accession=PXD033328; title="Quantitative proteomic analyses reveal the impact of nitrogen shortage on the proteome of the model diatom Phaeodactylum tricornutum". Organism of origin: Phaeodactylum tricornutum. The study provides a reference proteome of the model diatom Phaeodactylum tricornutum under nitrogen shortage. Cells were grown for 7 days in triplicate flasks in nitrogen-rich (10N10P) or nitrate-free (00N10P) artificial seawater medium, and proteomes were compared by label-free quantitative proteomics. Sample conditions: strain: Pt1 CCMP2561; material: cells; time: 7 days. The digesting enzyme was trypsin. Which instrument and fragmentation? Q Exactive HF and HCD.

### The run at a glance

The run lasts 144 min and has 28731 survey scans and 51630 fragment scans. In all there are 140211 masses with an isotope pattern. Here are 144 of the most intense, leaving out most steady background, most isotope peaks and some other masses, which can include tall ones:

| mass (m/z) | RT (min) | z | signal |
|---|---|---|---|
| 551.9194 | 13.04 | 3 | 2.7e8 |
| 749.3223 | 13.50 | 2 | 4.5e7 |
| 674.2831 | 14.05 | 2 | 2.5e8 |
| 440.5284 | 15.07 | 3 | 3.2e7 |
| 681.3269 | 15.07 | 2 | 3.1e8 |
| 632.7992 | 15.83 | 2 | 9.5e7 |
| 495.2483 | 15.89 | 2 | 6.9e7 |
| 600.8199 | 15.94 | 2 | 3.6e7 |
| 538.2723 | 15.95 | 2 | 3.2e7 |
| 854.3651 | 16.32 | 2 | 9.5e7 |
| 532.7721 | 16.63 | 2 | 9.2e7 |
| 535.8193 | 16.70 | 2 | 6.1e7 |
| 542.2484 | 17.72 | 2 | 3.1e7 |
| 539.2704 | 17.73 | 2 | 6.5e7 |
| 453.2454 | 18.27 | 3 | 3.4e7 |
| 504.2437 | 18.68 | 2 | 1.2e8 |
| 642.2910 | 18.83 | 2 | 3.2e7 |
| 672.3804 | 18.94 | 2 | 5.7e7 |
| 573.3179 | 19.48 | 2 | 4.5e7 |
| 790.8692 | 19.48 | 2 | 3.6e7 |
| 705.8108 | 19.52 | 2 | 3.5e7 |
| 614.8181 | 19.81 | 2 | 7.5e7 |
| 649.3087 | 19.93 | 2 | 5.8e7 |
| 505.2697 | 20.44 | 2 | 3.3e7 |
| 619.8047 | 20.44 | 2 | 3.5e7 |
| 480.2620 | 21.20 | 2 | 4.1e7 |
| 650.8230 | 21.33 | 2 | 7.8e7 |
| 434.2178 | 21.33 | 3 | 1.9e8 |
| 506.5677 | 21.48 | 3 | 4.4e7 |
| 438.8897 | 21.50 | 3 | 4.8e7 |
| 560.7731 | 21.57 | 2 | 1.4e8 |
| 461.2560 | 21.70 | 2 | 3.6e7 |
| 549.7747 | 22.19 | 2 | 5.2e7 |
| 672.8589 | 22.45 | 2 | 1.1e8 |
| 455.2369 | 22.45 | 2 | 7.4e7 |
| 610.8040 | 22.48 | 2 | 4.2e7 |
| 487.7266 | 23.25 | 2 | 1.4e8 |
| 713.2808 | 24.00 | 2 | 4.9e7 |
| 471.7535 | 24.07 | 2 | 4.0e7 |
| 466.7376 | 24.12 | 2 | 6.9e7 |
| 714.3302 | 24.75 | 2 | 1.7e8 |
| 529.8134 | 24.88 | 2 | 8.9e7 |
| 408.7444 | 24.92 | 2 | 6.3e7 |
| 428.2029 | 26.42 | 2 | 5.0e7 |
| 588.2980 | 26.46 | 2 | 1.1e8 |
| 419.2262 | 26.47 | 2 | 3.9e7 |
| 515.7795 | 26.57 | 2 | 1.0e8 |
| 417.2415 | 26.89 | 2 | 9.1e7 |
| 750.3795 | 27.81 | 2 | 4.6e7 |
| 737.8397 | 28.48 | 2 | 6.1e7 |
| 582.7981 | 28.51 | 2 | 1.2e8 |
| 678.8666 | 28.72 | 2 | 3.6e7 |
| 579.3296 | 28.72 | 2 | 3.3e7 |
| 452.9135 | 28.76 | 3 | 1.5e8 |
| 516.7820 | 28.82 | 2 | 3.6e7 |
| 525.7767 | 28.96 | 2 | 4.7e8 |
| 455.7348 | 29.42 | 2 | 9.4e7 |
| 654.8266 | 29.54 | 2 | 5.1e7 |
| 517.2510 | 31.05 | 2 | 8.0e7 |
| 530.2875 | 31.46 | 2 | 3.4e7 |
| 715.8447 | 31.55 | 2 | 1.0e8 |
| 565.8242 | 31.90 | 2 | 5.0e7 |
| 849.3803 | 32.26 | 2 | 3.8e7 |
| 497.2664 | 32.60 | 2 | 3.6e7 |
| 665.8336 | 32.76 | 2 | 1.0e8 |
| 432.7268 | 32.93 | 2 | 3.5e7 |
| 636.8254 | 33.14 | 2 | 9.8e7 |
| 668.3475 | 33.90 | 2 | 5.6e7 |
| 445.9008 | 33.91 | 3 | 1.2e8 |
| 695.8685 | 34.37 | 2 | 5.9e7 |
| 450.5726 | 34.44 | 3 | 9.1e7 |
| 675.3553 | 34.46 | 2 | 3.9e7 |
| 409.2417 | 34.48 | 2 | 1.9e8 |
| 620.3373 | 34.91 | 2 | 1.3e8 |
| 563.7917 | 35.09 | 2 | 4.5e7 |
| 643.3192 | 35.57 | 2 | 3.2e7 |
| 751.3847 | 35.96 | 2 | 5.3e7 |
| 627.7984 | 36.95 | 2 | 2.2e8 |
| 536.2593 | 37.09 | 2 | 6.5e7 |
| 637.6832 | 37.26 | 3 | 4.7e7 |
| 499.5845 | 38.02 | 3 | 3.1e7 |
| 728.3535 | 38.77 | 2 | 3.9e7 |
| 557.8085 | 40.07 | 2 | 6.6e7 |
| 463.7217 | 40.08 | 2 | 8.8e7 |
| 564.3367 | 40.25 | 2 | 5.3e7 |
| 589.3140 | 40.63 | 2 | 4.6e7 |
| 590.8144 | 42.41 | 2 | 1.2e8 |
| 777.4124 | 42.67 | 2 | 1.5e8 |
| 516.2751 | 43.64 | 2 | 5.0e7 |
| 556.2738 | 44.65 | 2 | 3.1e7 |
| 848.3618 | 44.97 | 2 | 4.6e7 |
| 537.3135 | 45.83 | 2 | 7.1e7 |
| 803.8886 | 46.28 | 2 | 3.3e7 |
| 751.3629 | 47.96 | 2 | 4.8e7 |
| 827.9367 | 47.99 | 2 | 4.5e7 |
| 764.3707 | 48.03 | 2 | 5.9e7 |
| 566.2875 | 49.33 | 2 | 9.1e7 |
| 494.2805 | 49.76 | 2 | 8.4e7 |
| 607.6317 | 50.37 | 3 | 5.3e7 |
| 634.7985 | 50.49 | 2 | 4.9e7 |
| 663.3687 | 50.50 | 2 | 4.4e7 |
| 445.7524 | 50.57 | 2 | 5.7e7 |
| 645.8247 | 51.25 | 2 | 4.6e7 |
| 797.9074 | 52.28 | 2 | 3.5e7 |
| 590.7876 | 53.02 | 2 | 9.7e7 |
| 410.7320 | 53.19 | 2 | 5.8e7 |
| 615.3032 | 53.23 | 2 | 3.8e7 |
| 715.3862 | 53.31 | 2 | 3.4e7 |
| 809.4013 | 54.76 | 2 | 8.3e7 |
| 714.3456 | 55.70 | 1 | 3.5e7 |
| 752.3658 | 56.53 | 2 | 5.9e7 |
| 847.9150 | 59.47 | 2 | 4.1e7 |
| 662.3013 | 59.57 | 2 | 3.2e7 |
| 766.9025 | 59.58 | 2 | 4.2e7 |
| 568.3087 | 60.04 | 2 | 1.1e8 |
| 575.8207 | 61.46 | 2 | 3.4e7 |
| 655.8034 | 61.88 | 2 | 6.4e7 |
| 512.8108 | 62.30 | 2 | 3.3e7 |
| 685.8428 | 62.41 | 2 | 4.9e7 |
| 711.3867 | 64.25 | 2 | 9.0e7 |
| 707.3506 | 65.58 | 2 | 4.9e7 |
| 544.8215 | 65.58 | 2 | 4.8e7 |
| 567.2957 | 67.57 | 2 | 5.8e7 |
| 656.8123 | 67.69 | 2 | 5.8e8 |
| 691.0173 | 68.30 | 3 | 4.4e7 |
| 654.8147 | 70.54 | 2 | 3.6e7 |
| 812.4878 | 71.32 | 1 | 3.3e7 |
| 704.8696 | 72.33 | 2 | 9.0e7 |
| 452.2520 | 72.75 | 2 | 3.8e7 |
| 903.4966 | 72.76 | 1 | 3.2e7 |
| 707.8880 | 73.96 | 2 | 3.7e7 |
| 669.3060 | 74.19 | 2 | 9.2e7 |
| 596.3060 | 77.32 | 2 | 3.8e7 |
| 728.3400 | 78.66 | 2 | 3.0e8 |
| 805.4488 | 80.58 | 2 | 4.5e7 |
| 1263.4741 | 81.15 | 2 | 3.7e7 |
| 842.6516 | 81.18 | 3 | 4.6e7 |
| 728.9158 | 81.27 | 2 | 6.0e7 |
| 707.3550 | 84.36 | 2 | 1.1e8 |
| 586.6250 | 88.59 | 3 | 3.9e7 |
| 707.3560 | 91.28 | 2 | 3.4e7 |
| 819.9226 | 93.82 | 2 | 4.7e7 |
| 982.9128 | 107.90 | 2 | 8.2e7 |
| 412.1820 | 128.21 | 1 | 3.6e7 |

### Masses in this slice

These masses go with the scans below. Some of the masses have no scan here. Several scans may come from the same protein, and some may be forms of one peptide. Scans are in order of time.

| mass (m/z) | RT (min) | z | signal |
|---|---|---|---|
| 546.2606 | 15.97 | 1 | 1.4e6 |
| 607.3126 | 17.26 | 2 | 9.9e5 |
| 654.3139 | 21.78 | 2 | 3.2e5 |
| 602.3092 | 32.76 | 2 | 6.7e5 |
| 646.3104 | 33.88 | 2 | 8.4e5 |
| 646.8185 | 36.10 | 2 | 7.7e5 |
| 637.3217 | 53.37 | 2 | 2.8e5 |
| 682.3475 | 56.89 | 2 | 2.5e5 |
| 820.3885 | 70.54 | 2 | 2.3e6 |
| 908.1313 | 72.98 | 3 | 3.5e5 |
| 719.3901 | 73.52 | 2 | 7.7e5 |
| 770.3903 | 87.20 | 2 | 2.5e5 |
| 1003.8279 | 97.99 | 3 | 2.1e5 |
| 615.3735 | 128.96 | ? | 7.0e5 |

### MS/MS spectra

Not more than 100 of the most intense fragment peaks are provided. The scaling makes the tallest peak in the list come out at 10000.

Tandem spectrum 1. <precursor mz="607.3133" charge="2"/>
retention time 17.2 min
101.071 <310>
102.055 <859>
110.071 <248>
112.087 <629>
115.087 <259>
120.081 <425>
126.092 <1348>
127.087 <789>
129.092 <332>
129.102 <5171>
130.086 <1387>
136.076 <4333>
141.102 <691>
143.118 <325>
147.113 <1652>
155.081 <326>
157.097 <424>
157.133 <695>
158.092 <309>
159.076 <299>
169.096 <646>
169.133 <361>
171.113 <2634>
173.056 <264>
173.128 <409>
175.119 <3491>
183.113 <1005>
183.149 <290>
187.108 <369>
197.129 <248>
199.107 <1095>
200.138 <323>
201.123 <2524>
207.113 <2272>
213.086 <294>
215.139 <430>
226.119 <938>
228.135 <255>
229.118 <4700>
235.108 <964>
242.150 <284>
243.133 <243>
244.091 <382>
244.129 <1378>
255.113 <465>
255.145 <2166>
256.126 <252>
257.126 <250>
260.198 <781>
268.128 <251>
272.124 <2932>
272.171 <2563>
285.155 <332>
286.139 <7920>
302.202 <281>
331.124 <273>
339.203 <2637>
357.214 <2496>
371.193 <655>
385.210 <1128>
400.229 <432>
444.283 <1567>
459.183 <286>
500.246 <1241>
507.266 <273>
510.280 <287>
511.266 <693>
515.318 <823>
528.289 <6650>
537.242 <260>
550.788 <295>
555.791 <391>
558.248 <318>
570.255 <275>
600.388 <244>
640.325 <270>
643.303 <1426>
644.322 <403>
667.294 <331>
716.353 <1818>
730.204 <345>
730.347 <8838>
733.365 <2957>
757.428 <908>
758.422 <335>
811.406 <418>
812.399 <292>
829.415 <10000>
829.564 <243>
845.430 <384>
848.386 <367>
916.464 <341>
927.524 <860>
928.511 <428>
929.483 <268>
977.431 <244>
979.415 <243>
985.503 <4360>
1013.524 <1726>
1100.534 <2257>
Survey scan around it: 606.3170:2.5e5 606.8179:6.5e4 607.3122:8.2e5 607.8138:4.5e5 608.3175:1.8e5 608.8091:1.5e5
Matched peaks:
175.12 y1
272.17 y2
400.23 y3
528.29 y4
730.35 y6
829.42 y7
985.50 y9
1100.53 y10
229.12 b2
286.14 b3
385.21 b4
158.09 y1-NH3
255.15 y2-NH3
510.28 y4-H2O
511.27 y4-NH3
811.41 y7-H2O
268.13 b3-H2O
201.12 a2
357.21 a4
129.10 GV-CO internal
157.10 GV internal
169.10 VS-H2O internal
173.06 DG internal
187.11 VS internal
226.12 QP internal
244.09 DQ internal
257.13 QQ internal
272.12 DGV internal
331.12 SDQ internal
371.19 DGVV internal
459.18 SDQQ internal
101.07 Imm-Q
112.09 Imm-R-NH3
Peptide call: IDGVVSDQQPR, probability 99%

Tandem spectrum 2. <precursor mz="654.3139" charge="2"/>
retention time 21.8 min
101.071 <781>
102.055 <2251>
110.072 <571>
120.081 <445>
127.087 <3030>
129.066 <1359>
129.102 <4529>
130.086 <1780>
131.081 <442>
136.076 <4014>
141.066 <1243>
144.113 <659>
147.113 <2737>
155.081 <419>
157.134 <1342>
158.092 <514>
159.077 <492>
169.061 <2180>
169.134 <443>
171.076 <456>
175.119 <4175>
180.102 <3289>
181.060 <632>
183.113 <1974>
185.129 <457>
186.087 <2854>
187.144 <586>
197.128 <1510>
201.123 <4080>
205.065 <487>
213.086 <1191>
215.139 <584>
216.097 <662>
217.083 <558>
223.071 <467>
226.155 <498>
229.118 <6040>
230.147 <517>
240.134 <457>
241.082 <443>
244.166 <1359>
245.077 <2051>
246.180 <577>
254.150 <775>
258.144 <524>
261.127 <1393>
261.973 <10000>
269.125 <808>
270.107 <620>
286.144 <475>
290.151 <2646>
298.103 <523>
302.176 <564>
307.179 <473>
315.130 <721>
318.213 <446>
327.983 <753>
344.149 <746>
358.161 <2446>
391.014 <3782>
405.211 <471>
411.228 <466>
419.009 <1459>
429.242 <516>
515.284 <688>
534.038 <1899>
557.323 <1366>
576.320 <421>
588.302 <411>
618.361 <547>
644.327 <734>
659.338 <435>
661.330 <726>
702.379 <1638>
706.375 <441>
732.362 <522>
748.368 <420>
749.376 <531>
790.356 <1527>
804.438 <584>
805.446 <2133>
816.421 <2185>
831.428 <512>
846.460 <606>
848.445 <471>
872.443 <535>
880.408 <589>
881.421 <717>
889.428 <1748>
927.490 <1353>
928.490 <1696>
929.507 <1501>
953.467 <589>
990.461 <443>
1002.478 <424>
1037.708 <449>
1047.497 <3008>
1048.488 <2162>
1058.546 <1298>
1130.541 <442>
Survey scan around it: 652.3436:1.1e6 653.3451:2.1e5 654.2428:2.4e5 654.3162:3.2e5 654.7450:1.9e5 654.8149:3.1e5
Matched peaks:
175.12 y1
790.36 y6
889.43 y7
1047.50 y9
261.13 b2
158.09 y1-NH3
1130.54 y10-CH4SO
197.13 b2-CH4SO
254.15 b3-CH4SO
290.15 a3
102.06 Imm-E
Peptide call: IM(+15.99)GTVEEEVER, probability 90%

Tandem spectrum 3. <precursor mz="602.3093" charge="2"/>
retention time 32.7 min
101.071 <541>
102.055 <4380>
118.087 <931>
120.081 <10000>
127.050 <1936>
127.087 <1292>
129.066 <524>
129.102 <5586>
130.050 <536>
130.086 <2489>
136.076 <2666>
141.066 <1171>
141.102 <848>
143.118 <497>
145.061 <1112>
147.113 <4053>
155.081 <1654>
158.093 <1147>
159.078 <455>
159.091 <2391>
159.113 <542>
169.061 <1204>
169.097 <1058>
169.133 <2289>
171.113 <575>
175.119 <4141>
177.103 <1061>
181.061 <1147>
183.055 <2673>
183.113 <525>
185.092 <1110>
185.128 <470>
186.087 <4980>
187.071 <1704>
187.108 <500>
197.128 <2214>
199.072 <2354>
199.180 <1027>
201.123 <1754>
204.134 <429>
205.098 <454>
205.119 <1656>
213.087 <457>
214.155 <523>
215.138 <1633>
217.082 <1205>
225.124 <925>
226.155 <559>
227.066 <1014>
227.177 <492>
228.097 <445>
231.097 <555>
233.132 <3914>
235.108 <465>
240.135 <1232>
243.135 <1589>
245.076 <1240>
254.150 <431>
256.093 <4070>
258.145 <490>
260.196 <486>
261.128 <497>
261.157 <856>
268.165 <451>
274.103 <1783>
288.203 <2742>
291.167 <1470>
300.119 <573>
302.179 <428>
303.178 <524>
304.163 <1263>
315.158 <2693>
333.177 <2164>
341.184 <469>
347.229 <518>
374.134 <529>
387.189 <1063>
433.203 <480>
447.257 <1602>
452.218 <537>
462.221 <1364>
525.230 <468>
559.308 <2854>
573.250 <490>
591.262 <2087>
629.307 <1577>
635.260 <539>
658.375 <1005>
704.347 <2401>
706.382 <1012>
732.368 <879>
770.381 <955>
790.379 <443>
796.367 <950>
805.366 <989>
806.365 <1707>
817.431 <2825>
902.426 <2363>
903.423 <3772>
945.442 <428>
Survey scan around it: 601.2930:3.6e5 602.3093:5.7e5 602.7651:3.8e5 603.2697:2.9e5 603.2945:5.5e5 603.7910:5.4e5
Matched peaks:
147.11 y1
333.18 y3
462.22 y4
591.26 y5
704.35 y6
817.43 y7
145.06 b2
274.10 b3
387.19 b4
129.10 y1-H2O
130.09 y1-NH3
258.15 y2-H2O
573.25 y5-H2O
127.05 b2-H2O
256.09 b3-H2O
102.06 Imm-E
Peptide call: GSEILIEEGEK, probability 99%
Likely also present: ANLPGLSDEER, 2+, precursor 600.80. Ions: y1 175.12, b2 186.09, y2 304.16, y3 433.20, y5 635.26, y7 805.37, y8 902.43

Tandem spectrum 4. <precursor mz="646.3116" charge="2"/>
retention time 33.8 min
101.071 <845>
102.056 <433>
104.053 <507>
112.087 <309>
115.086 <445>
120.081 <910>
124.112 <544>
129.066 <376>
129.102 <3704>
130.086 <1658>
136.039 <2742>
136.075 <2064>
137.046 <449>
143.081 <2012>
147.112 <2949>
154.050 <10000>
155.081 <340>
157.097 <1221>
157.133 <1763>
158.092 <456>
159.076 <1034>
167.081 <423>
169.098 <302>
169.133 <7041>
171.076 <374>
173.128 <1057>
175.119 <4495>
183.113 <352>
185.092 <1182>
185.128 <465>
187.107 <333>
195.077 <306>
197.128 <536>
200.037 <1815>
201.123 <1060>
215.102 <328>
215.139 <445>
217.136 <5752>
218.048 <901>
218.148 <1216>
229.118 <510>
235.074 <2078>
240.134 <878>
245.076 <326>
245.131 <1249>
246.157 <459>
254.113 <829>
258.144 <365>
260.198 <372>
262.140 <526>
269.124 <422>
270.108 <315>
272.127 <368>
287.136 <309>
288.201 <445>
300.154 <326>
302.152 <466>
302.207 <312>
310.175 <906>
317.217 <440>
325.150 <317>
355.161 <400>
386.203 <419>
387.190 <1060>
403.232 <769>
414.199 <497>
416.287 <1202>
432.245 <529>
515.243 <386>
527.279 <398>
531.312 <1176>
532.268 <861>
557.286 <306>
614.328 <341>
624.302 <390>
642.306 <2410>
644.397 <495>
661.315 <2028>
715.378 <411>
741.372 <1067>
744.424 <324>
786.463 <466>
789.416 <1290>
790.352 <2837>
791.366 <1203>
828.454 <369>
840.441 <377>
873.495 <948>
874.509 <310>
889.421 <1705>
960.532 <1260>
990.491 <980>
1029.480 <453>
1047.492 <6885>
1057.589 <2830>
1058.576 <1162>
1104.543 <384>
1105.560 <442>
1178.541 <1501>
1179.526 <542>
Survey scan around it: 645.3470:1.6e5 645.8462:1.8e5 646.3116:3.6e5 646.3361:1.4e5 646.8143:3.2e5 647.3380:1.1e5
Relative to scan 2, the neutral mass is about 16.00 Da lighter. The peaks in common include that scan's y1, y6, y7 and y9.
Matched peaks:
175.12 y1
403.23 y3
532.27 y4
661.32 y5
790.35 y6
889.42 y7
990.49 y8
1047.49 y9
1178.54 y10
245.13 b2
302.15 b3
158.09 y1-NH3
287.14 y2-NH3
386.20 y3-NH3
515.24 y4-NH3
1029.48 y9-H2O
217.14 a2
240.13 GTV-H2O internal
258.14 GTV internal
102.06 Imm-E
104.05 Imm-M
112.09 Imm-R-NH3
Peptide call: IMGTVEEEVER, probability 99%

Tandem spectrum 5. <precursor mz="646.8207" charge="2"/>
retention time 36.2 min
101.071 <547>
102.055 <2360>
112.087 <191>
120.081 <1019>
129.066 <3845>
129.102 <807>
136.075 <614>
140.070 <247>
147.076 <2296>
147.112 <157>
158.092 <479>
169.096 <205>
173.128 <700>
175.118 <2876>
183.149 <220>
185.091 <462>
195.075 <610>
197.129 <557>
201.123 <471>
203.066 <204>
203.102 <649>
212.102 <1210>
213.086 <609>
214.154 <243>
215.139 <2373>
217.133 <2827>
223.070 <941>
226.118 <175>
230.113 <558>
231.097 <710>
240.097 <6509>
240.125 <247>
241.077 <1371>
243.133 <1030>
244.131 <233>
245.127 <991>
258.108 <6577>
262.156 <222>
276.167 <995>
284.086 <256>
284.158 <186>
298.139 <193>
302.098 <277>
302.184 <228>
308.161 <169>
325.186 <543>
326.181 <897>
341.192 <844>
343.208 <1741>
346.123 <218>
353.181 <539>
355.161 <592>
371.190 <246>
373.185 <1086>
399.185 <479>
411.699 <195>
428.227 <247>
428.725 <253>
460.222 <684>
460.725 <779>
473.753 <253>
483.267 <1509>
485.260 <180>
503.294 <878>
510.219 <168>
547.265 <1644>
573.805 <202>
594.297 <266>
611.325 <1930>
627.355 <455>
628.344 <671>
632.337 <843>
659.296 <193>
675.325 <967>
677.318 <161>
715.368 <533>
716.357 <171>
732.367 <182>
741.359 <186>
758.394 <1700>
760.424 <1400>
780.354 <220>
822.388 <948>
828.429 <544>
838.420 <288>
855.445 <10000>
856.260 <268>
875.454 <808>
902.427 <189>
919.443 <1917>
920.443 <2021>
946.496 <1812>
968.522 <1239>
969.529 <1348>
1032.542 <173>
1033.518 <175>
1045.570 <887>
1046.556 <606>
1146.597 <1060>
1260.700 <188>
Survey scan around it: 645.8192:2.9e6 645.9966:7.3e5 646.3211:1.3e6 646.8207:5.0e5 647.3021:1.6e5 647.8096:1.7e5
Matched peaks:
175.12 y1
343.21 y3
547.27 y5
675.33 y6
822.39 y7
411.70 y7^2
919.44 y8
460.22 y8^2
258.11 b2
371.19 b3
158.09 y1-NH3
326.18 y3-NH3
483.27 y5-CH4SO
611.33 y6-CH4SO
758.39 y7-CH4SO
855.45 y8-CH4SO
902.43 y8-NH3
428.23 y8-CH4SO^2
968.52 y9-CH4SO
240.10 b2-H2O
241.08 b2-NH3
353.18 b3-H2O
102.06 a1
230.11 a2
373.19 PFQ internal
101.07 Imm-Q
112.09 Imm-R-NH3
120.08 Imm-F
428.73 y8-CH4SO^2 M+1
460.73 y8^2 M+1
920.44 y8 M+1
969.53 y9-CH4SO M+1
Peptide call: EQLPFQGM(+15.99)PAR picked at isotope +3, probability 99%

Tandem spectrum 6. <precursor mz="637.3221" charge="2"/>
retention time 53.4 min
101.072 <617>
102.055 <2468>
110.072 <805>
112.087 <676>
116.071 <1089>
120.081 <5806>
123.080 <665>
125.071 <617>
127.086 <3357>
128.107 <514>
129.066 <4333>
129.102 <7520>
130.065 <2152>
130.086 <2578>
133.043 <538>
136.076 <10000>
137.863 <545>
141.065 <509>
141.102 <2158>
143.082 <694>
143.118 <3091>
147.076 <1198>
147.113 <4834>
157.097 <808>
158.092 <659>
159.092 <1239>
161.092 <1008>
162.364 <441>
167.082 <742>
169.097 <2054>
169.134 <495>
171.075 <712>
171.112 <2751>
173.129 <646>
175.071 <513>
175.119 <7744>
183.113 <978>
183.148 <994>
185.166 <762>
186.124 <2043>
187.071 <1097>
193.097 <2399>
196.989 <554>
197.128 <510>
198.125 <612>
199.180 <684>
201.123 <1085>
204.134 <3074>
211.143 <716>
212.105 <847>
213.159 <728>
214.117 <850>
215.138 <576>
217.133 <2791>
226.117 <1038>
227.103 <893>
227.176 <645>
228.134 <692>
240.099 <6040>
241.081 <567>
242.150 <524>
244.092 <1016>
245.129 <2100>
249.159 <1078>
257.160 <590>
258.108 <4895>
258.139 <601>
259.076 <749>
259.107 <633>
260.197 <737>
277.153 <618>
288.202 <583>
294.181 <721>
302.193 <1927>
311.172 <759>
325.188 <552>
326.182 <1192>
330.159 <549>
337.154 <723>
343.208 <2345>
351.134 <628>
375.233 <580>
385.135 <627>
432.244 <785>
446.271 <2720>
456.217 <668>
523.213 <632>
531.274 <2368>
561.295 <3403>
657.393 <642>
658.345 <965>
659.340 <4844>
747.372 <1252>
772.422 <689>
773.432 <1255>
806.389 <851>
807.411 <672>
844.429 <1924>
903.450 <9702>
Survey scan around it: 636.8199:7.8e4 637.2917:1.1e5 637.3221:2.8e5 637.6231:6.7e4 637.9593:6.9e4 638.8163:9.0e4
Matched peaks:
175.12 y1
343.21 y3
531.27 y5
659.34 y6
806.39 y7
903.45 y8
258.11 b2
158.09 y1-NH3
326.18 y3-NH3
240.10 b2-H2O
241.08 b2-NH3
102.06 a1
101.07 Imm-Q
112.09 Imm-R-NH3
120.08 Imm-F
Peptide call: EQLPFQGMPAR, probability 99%

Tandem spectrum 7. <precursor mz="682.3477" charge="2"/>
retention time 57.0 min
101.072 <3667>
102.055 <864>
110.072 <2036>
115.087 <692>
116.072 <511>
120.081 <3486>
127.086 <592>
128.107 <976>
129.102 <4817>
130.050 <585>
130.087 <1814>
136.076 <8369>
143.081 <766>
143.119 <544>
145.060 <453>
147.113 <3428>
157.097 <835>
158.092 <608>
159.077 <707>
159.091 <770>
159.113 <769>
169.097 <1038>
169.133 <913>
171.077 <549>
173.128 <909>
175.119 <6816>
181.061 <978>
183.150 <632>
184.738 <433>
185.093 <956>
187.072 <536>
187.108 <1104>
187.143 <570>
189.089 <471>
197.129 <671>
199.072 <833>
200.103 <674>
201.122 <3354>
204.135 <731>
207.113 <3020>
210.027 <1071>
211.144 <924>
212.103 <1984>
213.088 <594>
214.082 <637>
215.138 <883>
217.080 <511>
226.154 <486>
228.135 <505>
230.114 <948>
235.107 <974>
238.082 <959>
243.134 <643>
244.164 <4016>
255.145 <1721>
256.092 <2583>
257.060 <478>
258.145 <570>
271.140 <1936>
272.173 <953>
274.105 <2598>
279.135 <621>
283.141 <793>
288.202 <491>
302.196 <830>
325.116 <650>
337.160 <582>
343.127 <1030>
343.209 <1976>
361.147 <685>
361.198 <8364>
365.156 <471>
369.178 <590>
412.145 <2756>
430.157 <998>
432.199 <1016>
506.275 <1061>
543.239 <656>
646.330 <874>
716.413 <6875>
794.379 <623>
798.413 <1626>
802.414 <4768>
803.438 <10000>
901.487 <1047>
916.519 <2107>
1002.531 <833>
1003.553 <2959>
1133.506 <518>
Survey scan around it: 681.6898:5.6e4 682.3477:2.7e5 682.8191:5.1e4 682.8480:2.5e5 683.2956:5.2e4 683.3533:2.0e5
Matched peaks:
175.12 y1
272.17 y2
343.21 y3
506.28 y4
716.41 y6
803.44 y7
916.52 y8
1003.55 y9
130.05 b1
217.08 b2
274.11 b3
158.09 y1-NH3
255.15 y2-NH3
199.07 b2-H2O
256.09 b3-H2O
343.13 b4-H2O
430.16 b5-H2O
543.24 b6-H2O
102.06 a1
189.09 a2
136.08 Imm-Y
Peptide call: (+42.01)-SSGSSLSPLYAPR, probability 99%

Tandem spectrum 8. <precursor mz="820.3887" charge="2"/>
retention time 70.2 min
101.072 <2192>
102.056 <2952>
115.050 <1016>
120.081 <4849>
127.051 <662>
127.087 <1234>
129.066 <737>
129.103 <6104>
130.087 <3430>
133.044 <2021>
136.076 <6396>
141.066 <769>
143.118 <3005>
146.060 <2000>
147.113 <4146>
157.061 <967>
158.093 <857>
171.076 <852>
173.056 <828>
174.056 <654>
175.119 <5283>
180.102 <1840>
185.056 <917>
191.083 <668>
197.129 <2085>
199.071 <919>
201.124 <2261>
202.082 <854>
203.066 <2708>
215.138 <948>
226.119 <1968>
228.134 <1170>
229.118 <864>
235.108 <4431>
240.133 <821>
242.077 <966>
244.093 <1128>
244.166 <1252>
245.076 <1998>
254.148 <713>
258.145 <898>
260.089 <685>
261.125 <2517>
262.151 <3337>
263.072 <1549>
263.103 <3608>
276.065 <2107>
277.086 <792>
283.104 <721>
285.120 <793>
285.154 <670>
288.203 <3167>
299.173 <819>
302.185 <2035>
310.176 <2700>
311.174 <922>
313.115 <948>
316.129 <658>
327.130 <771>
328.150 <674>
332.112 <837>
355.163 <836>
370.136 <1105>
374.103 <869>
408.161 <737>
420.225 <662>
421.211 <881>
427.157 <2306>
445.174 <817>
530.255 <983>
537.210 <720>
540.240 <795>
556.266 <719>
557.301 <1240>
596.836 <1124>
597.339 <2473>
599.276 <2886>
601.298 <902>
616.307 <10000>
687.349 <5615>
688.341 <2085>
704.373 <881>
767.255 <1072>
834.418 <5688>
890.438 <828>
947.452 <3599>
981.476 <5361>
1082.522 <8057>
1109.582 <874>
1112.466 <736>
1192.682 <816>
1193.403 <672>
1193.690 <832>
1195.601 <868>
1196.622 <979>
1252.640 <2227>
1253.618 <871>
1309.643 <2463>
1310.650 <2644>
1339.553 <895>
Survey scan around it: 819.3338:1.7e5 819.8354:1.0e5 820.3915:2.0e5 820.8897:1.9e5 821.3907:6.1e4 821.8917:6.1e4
Matched peaks:
175.12 y1
262.15 y2
616.31 y5
687.35 y6
834.42 y7
981.48 y8
1082.52 y9
1195.60 y10
1252.64 y11
1309.64 y12
203.07 b2
260.09 b3
445.17 b6
158.09 y1-NH3
599.28 y5-NH3
185.06 b2-H2O
242.08 b3-H2O
313.12 b4-H2O
370.14 b5-H2O
427.16 b6-H2O
540.24 b7-H2O
228.13 GGL internal
244.09 N(+0.98)GA internal
299.17 AGGL internal
355.16 PQE internal
101.07 Imm-Q
102.06 Imm-E
120.08 Imm-F
1310.65 y12 M+1
Peptide call: SN(+0.98)GAGGLTFFAPQESR, probability 98%

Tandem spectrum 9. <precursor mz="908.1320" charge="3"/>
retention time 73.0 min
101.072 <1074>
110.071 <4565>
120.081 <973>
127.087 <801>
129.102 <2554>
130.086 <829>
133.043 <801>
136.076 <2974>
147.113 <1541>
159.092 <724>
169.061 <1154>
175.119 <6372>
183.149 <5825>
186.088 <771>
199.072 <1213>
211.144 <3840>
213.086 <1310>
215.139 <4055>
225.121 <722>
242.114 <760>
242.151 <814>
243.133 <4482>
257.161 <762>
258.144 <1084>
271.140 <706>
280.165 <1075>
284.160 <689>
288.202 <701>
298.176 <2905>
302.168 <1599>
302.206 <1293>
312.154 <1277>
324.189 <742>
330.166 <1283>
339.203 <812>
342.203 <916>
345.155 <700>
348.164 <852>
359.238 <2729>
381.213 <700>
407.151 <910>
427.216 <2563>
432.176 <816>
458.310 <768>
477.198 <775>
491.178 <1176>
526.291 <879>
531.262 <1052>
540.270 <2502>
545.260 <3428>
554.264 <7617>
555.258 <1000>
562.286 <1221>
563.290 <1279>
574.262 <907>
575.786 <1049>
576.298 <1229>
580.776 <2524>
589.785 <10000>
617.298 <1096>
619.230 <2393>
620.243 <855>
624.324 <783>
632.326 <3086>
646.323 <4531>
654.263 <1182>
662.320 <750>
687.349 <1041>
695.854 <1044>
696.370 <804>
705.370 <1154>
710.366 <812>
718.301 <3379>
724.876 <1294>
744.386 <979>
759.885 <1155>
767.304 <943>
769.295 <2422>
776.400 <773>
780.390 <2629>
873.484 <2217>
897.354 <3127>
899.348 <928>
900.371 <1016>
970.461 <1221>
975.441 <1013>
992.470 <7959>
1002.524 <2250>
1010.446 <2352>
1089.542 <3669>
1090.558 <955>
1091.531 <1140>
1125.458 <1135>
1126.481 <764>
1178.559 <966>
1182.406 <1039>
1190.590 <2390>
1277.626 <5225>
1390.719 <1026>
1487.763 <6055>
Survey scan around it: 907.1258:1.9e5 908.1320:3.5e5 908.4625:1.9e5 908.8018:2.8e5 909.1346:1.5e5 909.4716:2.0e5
Matched peaks:
147.11 y1
780.39 y6
992.47 y8
1091.53 y9
243.13 b2
342.20 b3
576.30 b5
970.46 b9
554.26 b10^2
1178.56 b11
589.79 b11^2
646.32 b12^2
1390.72 b13
695.85 b13^2
759.89 b15^2
129.10 y1-H2O
130.09 y1-NH3
257.16 y2-H2O
258.14 y2-NH3
975.44 y8-NH3
225.12 b2-H2O
324.19 b3-H2O
545.26 b10-H2O^2
580.78 b11-H2O^2
215.14 a2
242.15 GAL internal
312.15 VPD internal
491.18 PDYD internal
718.30 PDYDQV internal
101.07 Imm-Q
110.07 Imm-H
136.08 Imm-Y
Peptide call: ELVAYHEAGHAIVGALVPDYDQVQK, probability 99%

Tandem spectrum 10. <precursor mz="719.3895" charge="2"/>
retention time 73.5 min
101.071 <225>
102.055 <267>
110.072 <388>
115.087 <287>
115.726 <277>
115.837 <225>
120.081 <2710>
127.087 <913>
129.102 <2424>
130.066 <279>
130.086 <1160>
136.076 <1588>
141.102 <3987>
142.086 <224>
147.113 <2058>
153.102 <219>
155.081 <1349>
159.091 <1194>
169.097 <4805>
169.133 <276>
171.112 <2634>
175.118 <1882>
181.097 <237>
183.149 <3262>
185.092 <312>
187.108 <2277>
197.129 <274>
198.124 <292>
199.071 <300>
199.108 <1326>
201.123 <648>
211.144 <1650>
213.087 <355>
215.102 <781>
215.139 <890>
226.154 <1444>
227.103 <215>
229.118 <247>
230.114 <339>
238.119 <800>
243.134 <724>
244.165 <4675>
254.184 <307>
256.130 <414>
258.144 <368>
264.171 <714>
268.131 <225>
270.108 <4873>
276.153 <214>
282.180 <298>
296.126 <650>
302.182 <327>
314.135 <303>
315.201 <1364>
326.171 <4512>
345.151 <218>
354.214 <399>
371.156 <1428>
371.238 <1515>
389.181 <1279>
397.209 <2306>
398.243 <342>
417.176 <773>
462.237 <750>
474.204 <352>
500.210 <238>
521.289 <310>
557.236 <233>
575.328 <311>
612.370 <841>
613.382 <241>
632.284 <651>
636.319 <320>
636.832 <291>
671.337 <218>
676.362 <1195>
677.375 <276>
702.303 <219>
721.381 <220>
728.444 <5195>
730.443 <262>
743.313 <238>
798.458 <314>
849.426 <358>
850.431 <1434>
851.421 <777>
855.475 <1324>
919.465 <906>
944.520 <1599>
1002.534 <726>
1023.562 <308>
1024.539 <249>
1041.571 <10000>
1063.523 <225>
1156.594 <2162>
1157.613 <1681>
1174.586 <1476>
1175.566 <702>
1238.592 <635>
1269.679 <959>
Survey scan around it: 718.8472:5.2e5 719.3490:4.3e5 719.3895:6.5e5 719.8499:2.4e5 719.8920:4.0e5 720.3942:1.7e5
Matched peaks:
175.12 y1
371.24 y3
728.44 y6
944.52 y8
1041.57 y9
521.29 y9^2
1156.59 y10
1269.68 y11
169.10 b2
282.18 b3
397.21 b4
354.21 y3-NH3
1023.56 y9-H2O
1024.54 y9-NH3
264.17 b3-H2O
141.10 a2
254.18 a3
314.14 PSE internal
326.17 PID internal
671.34 PSEPLF internal
102.06 Imm-E
120.08 Imm-F
Peptide call: APIDPSEPLFPVR, probability 99%

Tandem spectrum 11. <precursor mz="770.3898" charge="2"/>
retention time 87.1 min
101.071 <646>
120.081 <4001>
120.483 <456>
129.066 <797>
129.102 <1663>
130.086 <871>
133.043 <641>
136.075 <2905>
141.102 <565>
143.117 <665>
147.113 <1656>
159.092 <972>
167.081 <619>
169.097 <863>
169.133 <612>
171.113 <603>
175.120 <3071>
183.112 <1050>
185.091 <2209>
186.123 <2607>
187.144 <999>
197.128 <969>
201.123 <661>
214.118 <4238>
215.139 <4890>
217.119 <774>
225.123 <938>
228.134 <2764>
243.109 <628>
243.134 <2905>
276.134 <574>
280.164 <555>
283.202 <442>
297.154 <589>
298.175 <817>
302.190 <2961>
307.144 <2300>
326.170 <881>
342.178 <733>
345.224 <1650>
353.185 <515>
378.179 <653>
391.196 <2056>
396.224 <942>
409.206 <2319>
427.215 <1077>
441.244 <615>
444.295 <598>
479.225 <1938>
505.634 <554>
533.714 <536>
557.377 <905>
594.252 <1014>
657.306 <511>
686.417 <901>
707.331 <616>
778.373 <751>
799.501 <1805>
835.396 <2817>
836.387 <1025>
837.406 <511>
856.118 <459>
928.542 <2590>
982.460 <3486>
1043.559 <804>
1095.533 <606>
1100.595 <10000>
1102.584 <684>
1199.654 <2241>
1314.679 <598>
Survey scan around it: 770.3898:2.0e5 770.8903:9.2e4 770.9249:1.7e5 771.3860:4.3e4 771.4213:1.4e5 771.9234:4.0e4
Matched peaks:
147.11 y1
307.14 y2
378.18 y3
479.23 y4
594.25 y5
707.33 y6
778.37 y7
835.40 y8
982.46 y9
1095.53 y10
243.13 b2
129.10 y1-H2O
130.09 y1-NH3
225.12 b2-H2O
326.17 b3-H2O
427.22 b4-H2O
215.14 a2
276.13 FGA internal
120.08 Imm-F
133.04 Imm-C(cam)
Peptide call: ELTTLFGAIDTAC(+57.02)K, probability 99%

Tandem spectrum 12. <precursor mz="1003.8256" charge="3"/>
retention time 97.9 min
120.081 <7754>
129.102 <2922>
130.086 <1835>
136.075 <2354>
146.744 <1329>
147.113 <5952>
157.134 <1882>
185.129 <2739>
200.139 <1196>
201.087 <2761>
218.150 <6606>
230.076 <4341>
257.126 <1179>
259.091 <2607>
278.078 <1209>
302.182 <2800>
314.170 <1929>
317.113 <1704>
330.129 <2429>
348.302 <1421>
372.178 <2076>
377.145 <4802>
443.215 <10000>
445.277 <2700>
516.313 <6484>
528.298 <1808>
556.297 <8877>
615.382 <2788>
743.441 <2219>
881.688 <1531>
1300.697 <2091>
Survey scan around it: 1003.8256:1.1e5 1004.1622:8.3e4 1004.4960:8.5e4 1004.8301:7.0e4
Matched peaks:
147.11 y1
218.15 y2
445.28 y4
516.31 y5
615.38 y6
743.44 y7
1300.70 y12
185.13 b2
314.17 b3
443.22 b4
556.30 b5
129.10 y1-H2O
130.09 y1-NH3
200.14 y2-H2O
157.13 a2
201.09 AE internal
230.08 ND internal
257.13 QQ internal
259.09 EE internal
330.13 AEE internal
372.18 EEI internal
136.08 Imm-Y
Peptide call: LAEEIIYGEDM(+15.99)VTTGASNDIQQVANIAK, probability 90%

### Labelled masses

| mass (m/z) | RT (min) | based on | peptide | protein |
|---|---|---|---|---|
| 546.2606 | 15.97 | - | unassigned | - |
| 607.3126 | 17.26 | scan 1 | IDGVVSDQQPR | C3H1-type domain-containing protein (B7GAB9) |
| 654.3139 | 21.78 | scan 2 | IM(+15.99)GTVEEEVER | AAA+ ATPase domain-containing protein (B7FPI1) |
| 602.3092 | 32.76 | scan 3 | GSEILIEEGEK | FBPC2 |
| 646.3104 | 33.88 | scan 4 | IMGTVEEEVER | AAA+ ATPase domain-containing protein (B7FPI1) |
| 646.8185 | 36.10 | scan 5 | EQLPFQGM(+15.99)PAR picked at isotope +3 | AAA+ ATPase domain-containing protein (B7FPI1) |
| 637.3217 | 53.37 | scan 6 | EQLPFQGMPAR | AAA+ ATPase domain-containing protein (B7FPI1) |
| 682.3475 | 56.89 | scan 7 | (+42.01)-SSGSSLSPLYAPR | C3H1-type domain-containing protein (B7GAB9) |
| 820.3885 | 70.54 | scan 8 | SN(+0.98)GAGGLTFFAPQESR | AAA+ ATPase domain-containing protein (B7FPI1) |
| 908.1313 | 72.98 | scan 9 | ELVAYHEAGHAIVGALVPDYDQVQK | AAA+ ATPase domain-containing protein (B7FPI1) |
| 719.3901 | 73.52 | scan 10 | APIDPSEPLFPVR | C3H1-type domain-containing protein (B7GAB9) |
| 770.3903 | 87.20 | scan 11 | ELTTLFGAIDTAC(+57.02)K | FBPC2 |
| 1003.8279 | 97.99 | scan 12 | LAEEIIYGEDM(+15.99)VTTGASNDIQQVANIAK | AAA+ ATPase domain-containing protein (B7FPI1) |
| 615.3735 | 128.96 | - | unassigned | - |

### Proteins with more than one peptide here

- Scans 1, 7 and 10: 3 peptides of C3H1-type domain-containing protein (PHATRDRAFT_49355, B7GAB9). These scans cover residues 2-14, 57-69 and 378-388 of its 549 residues.
- Scans 2, 4, 5, 6, 8, 9 and 12: 5 peptides of AAA+ ATPase domain-containing protein (PHATRDRAFT_17504, B7FPI1). These scans cover residues 452-476, 483-498, 521-548, 590-600 and 662-672 of its 673 residues.
- Scans 3 and 11: 2 peptides of fructose-bisphosphatase (FBPC2, B7FRD2). These scans cover residues 82-95 and 169-179 of its 420 residues.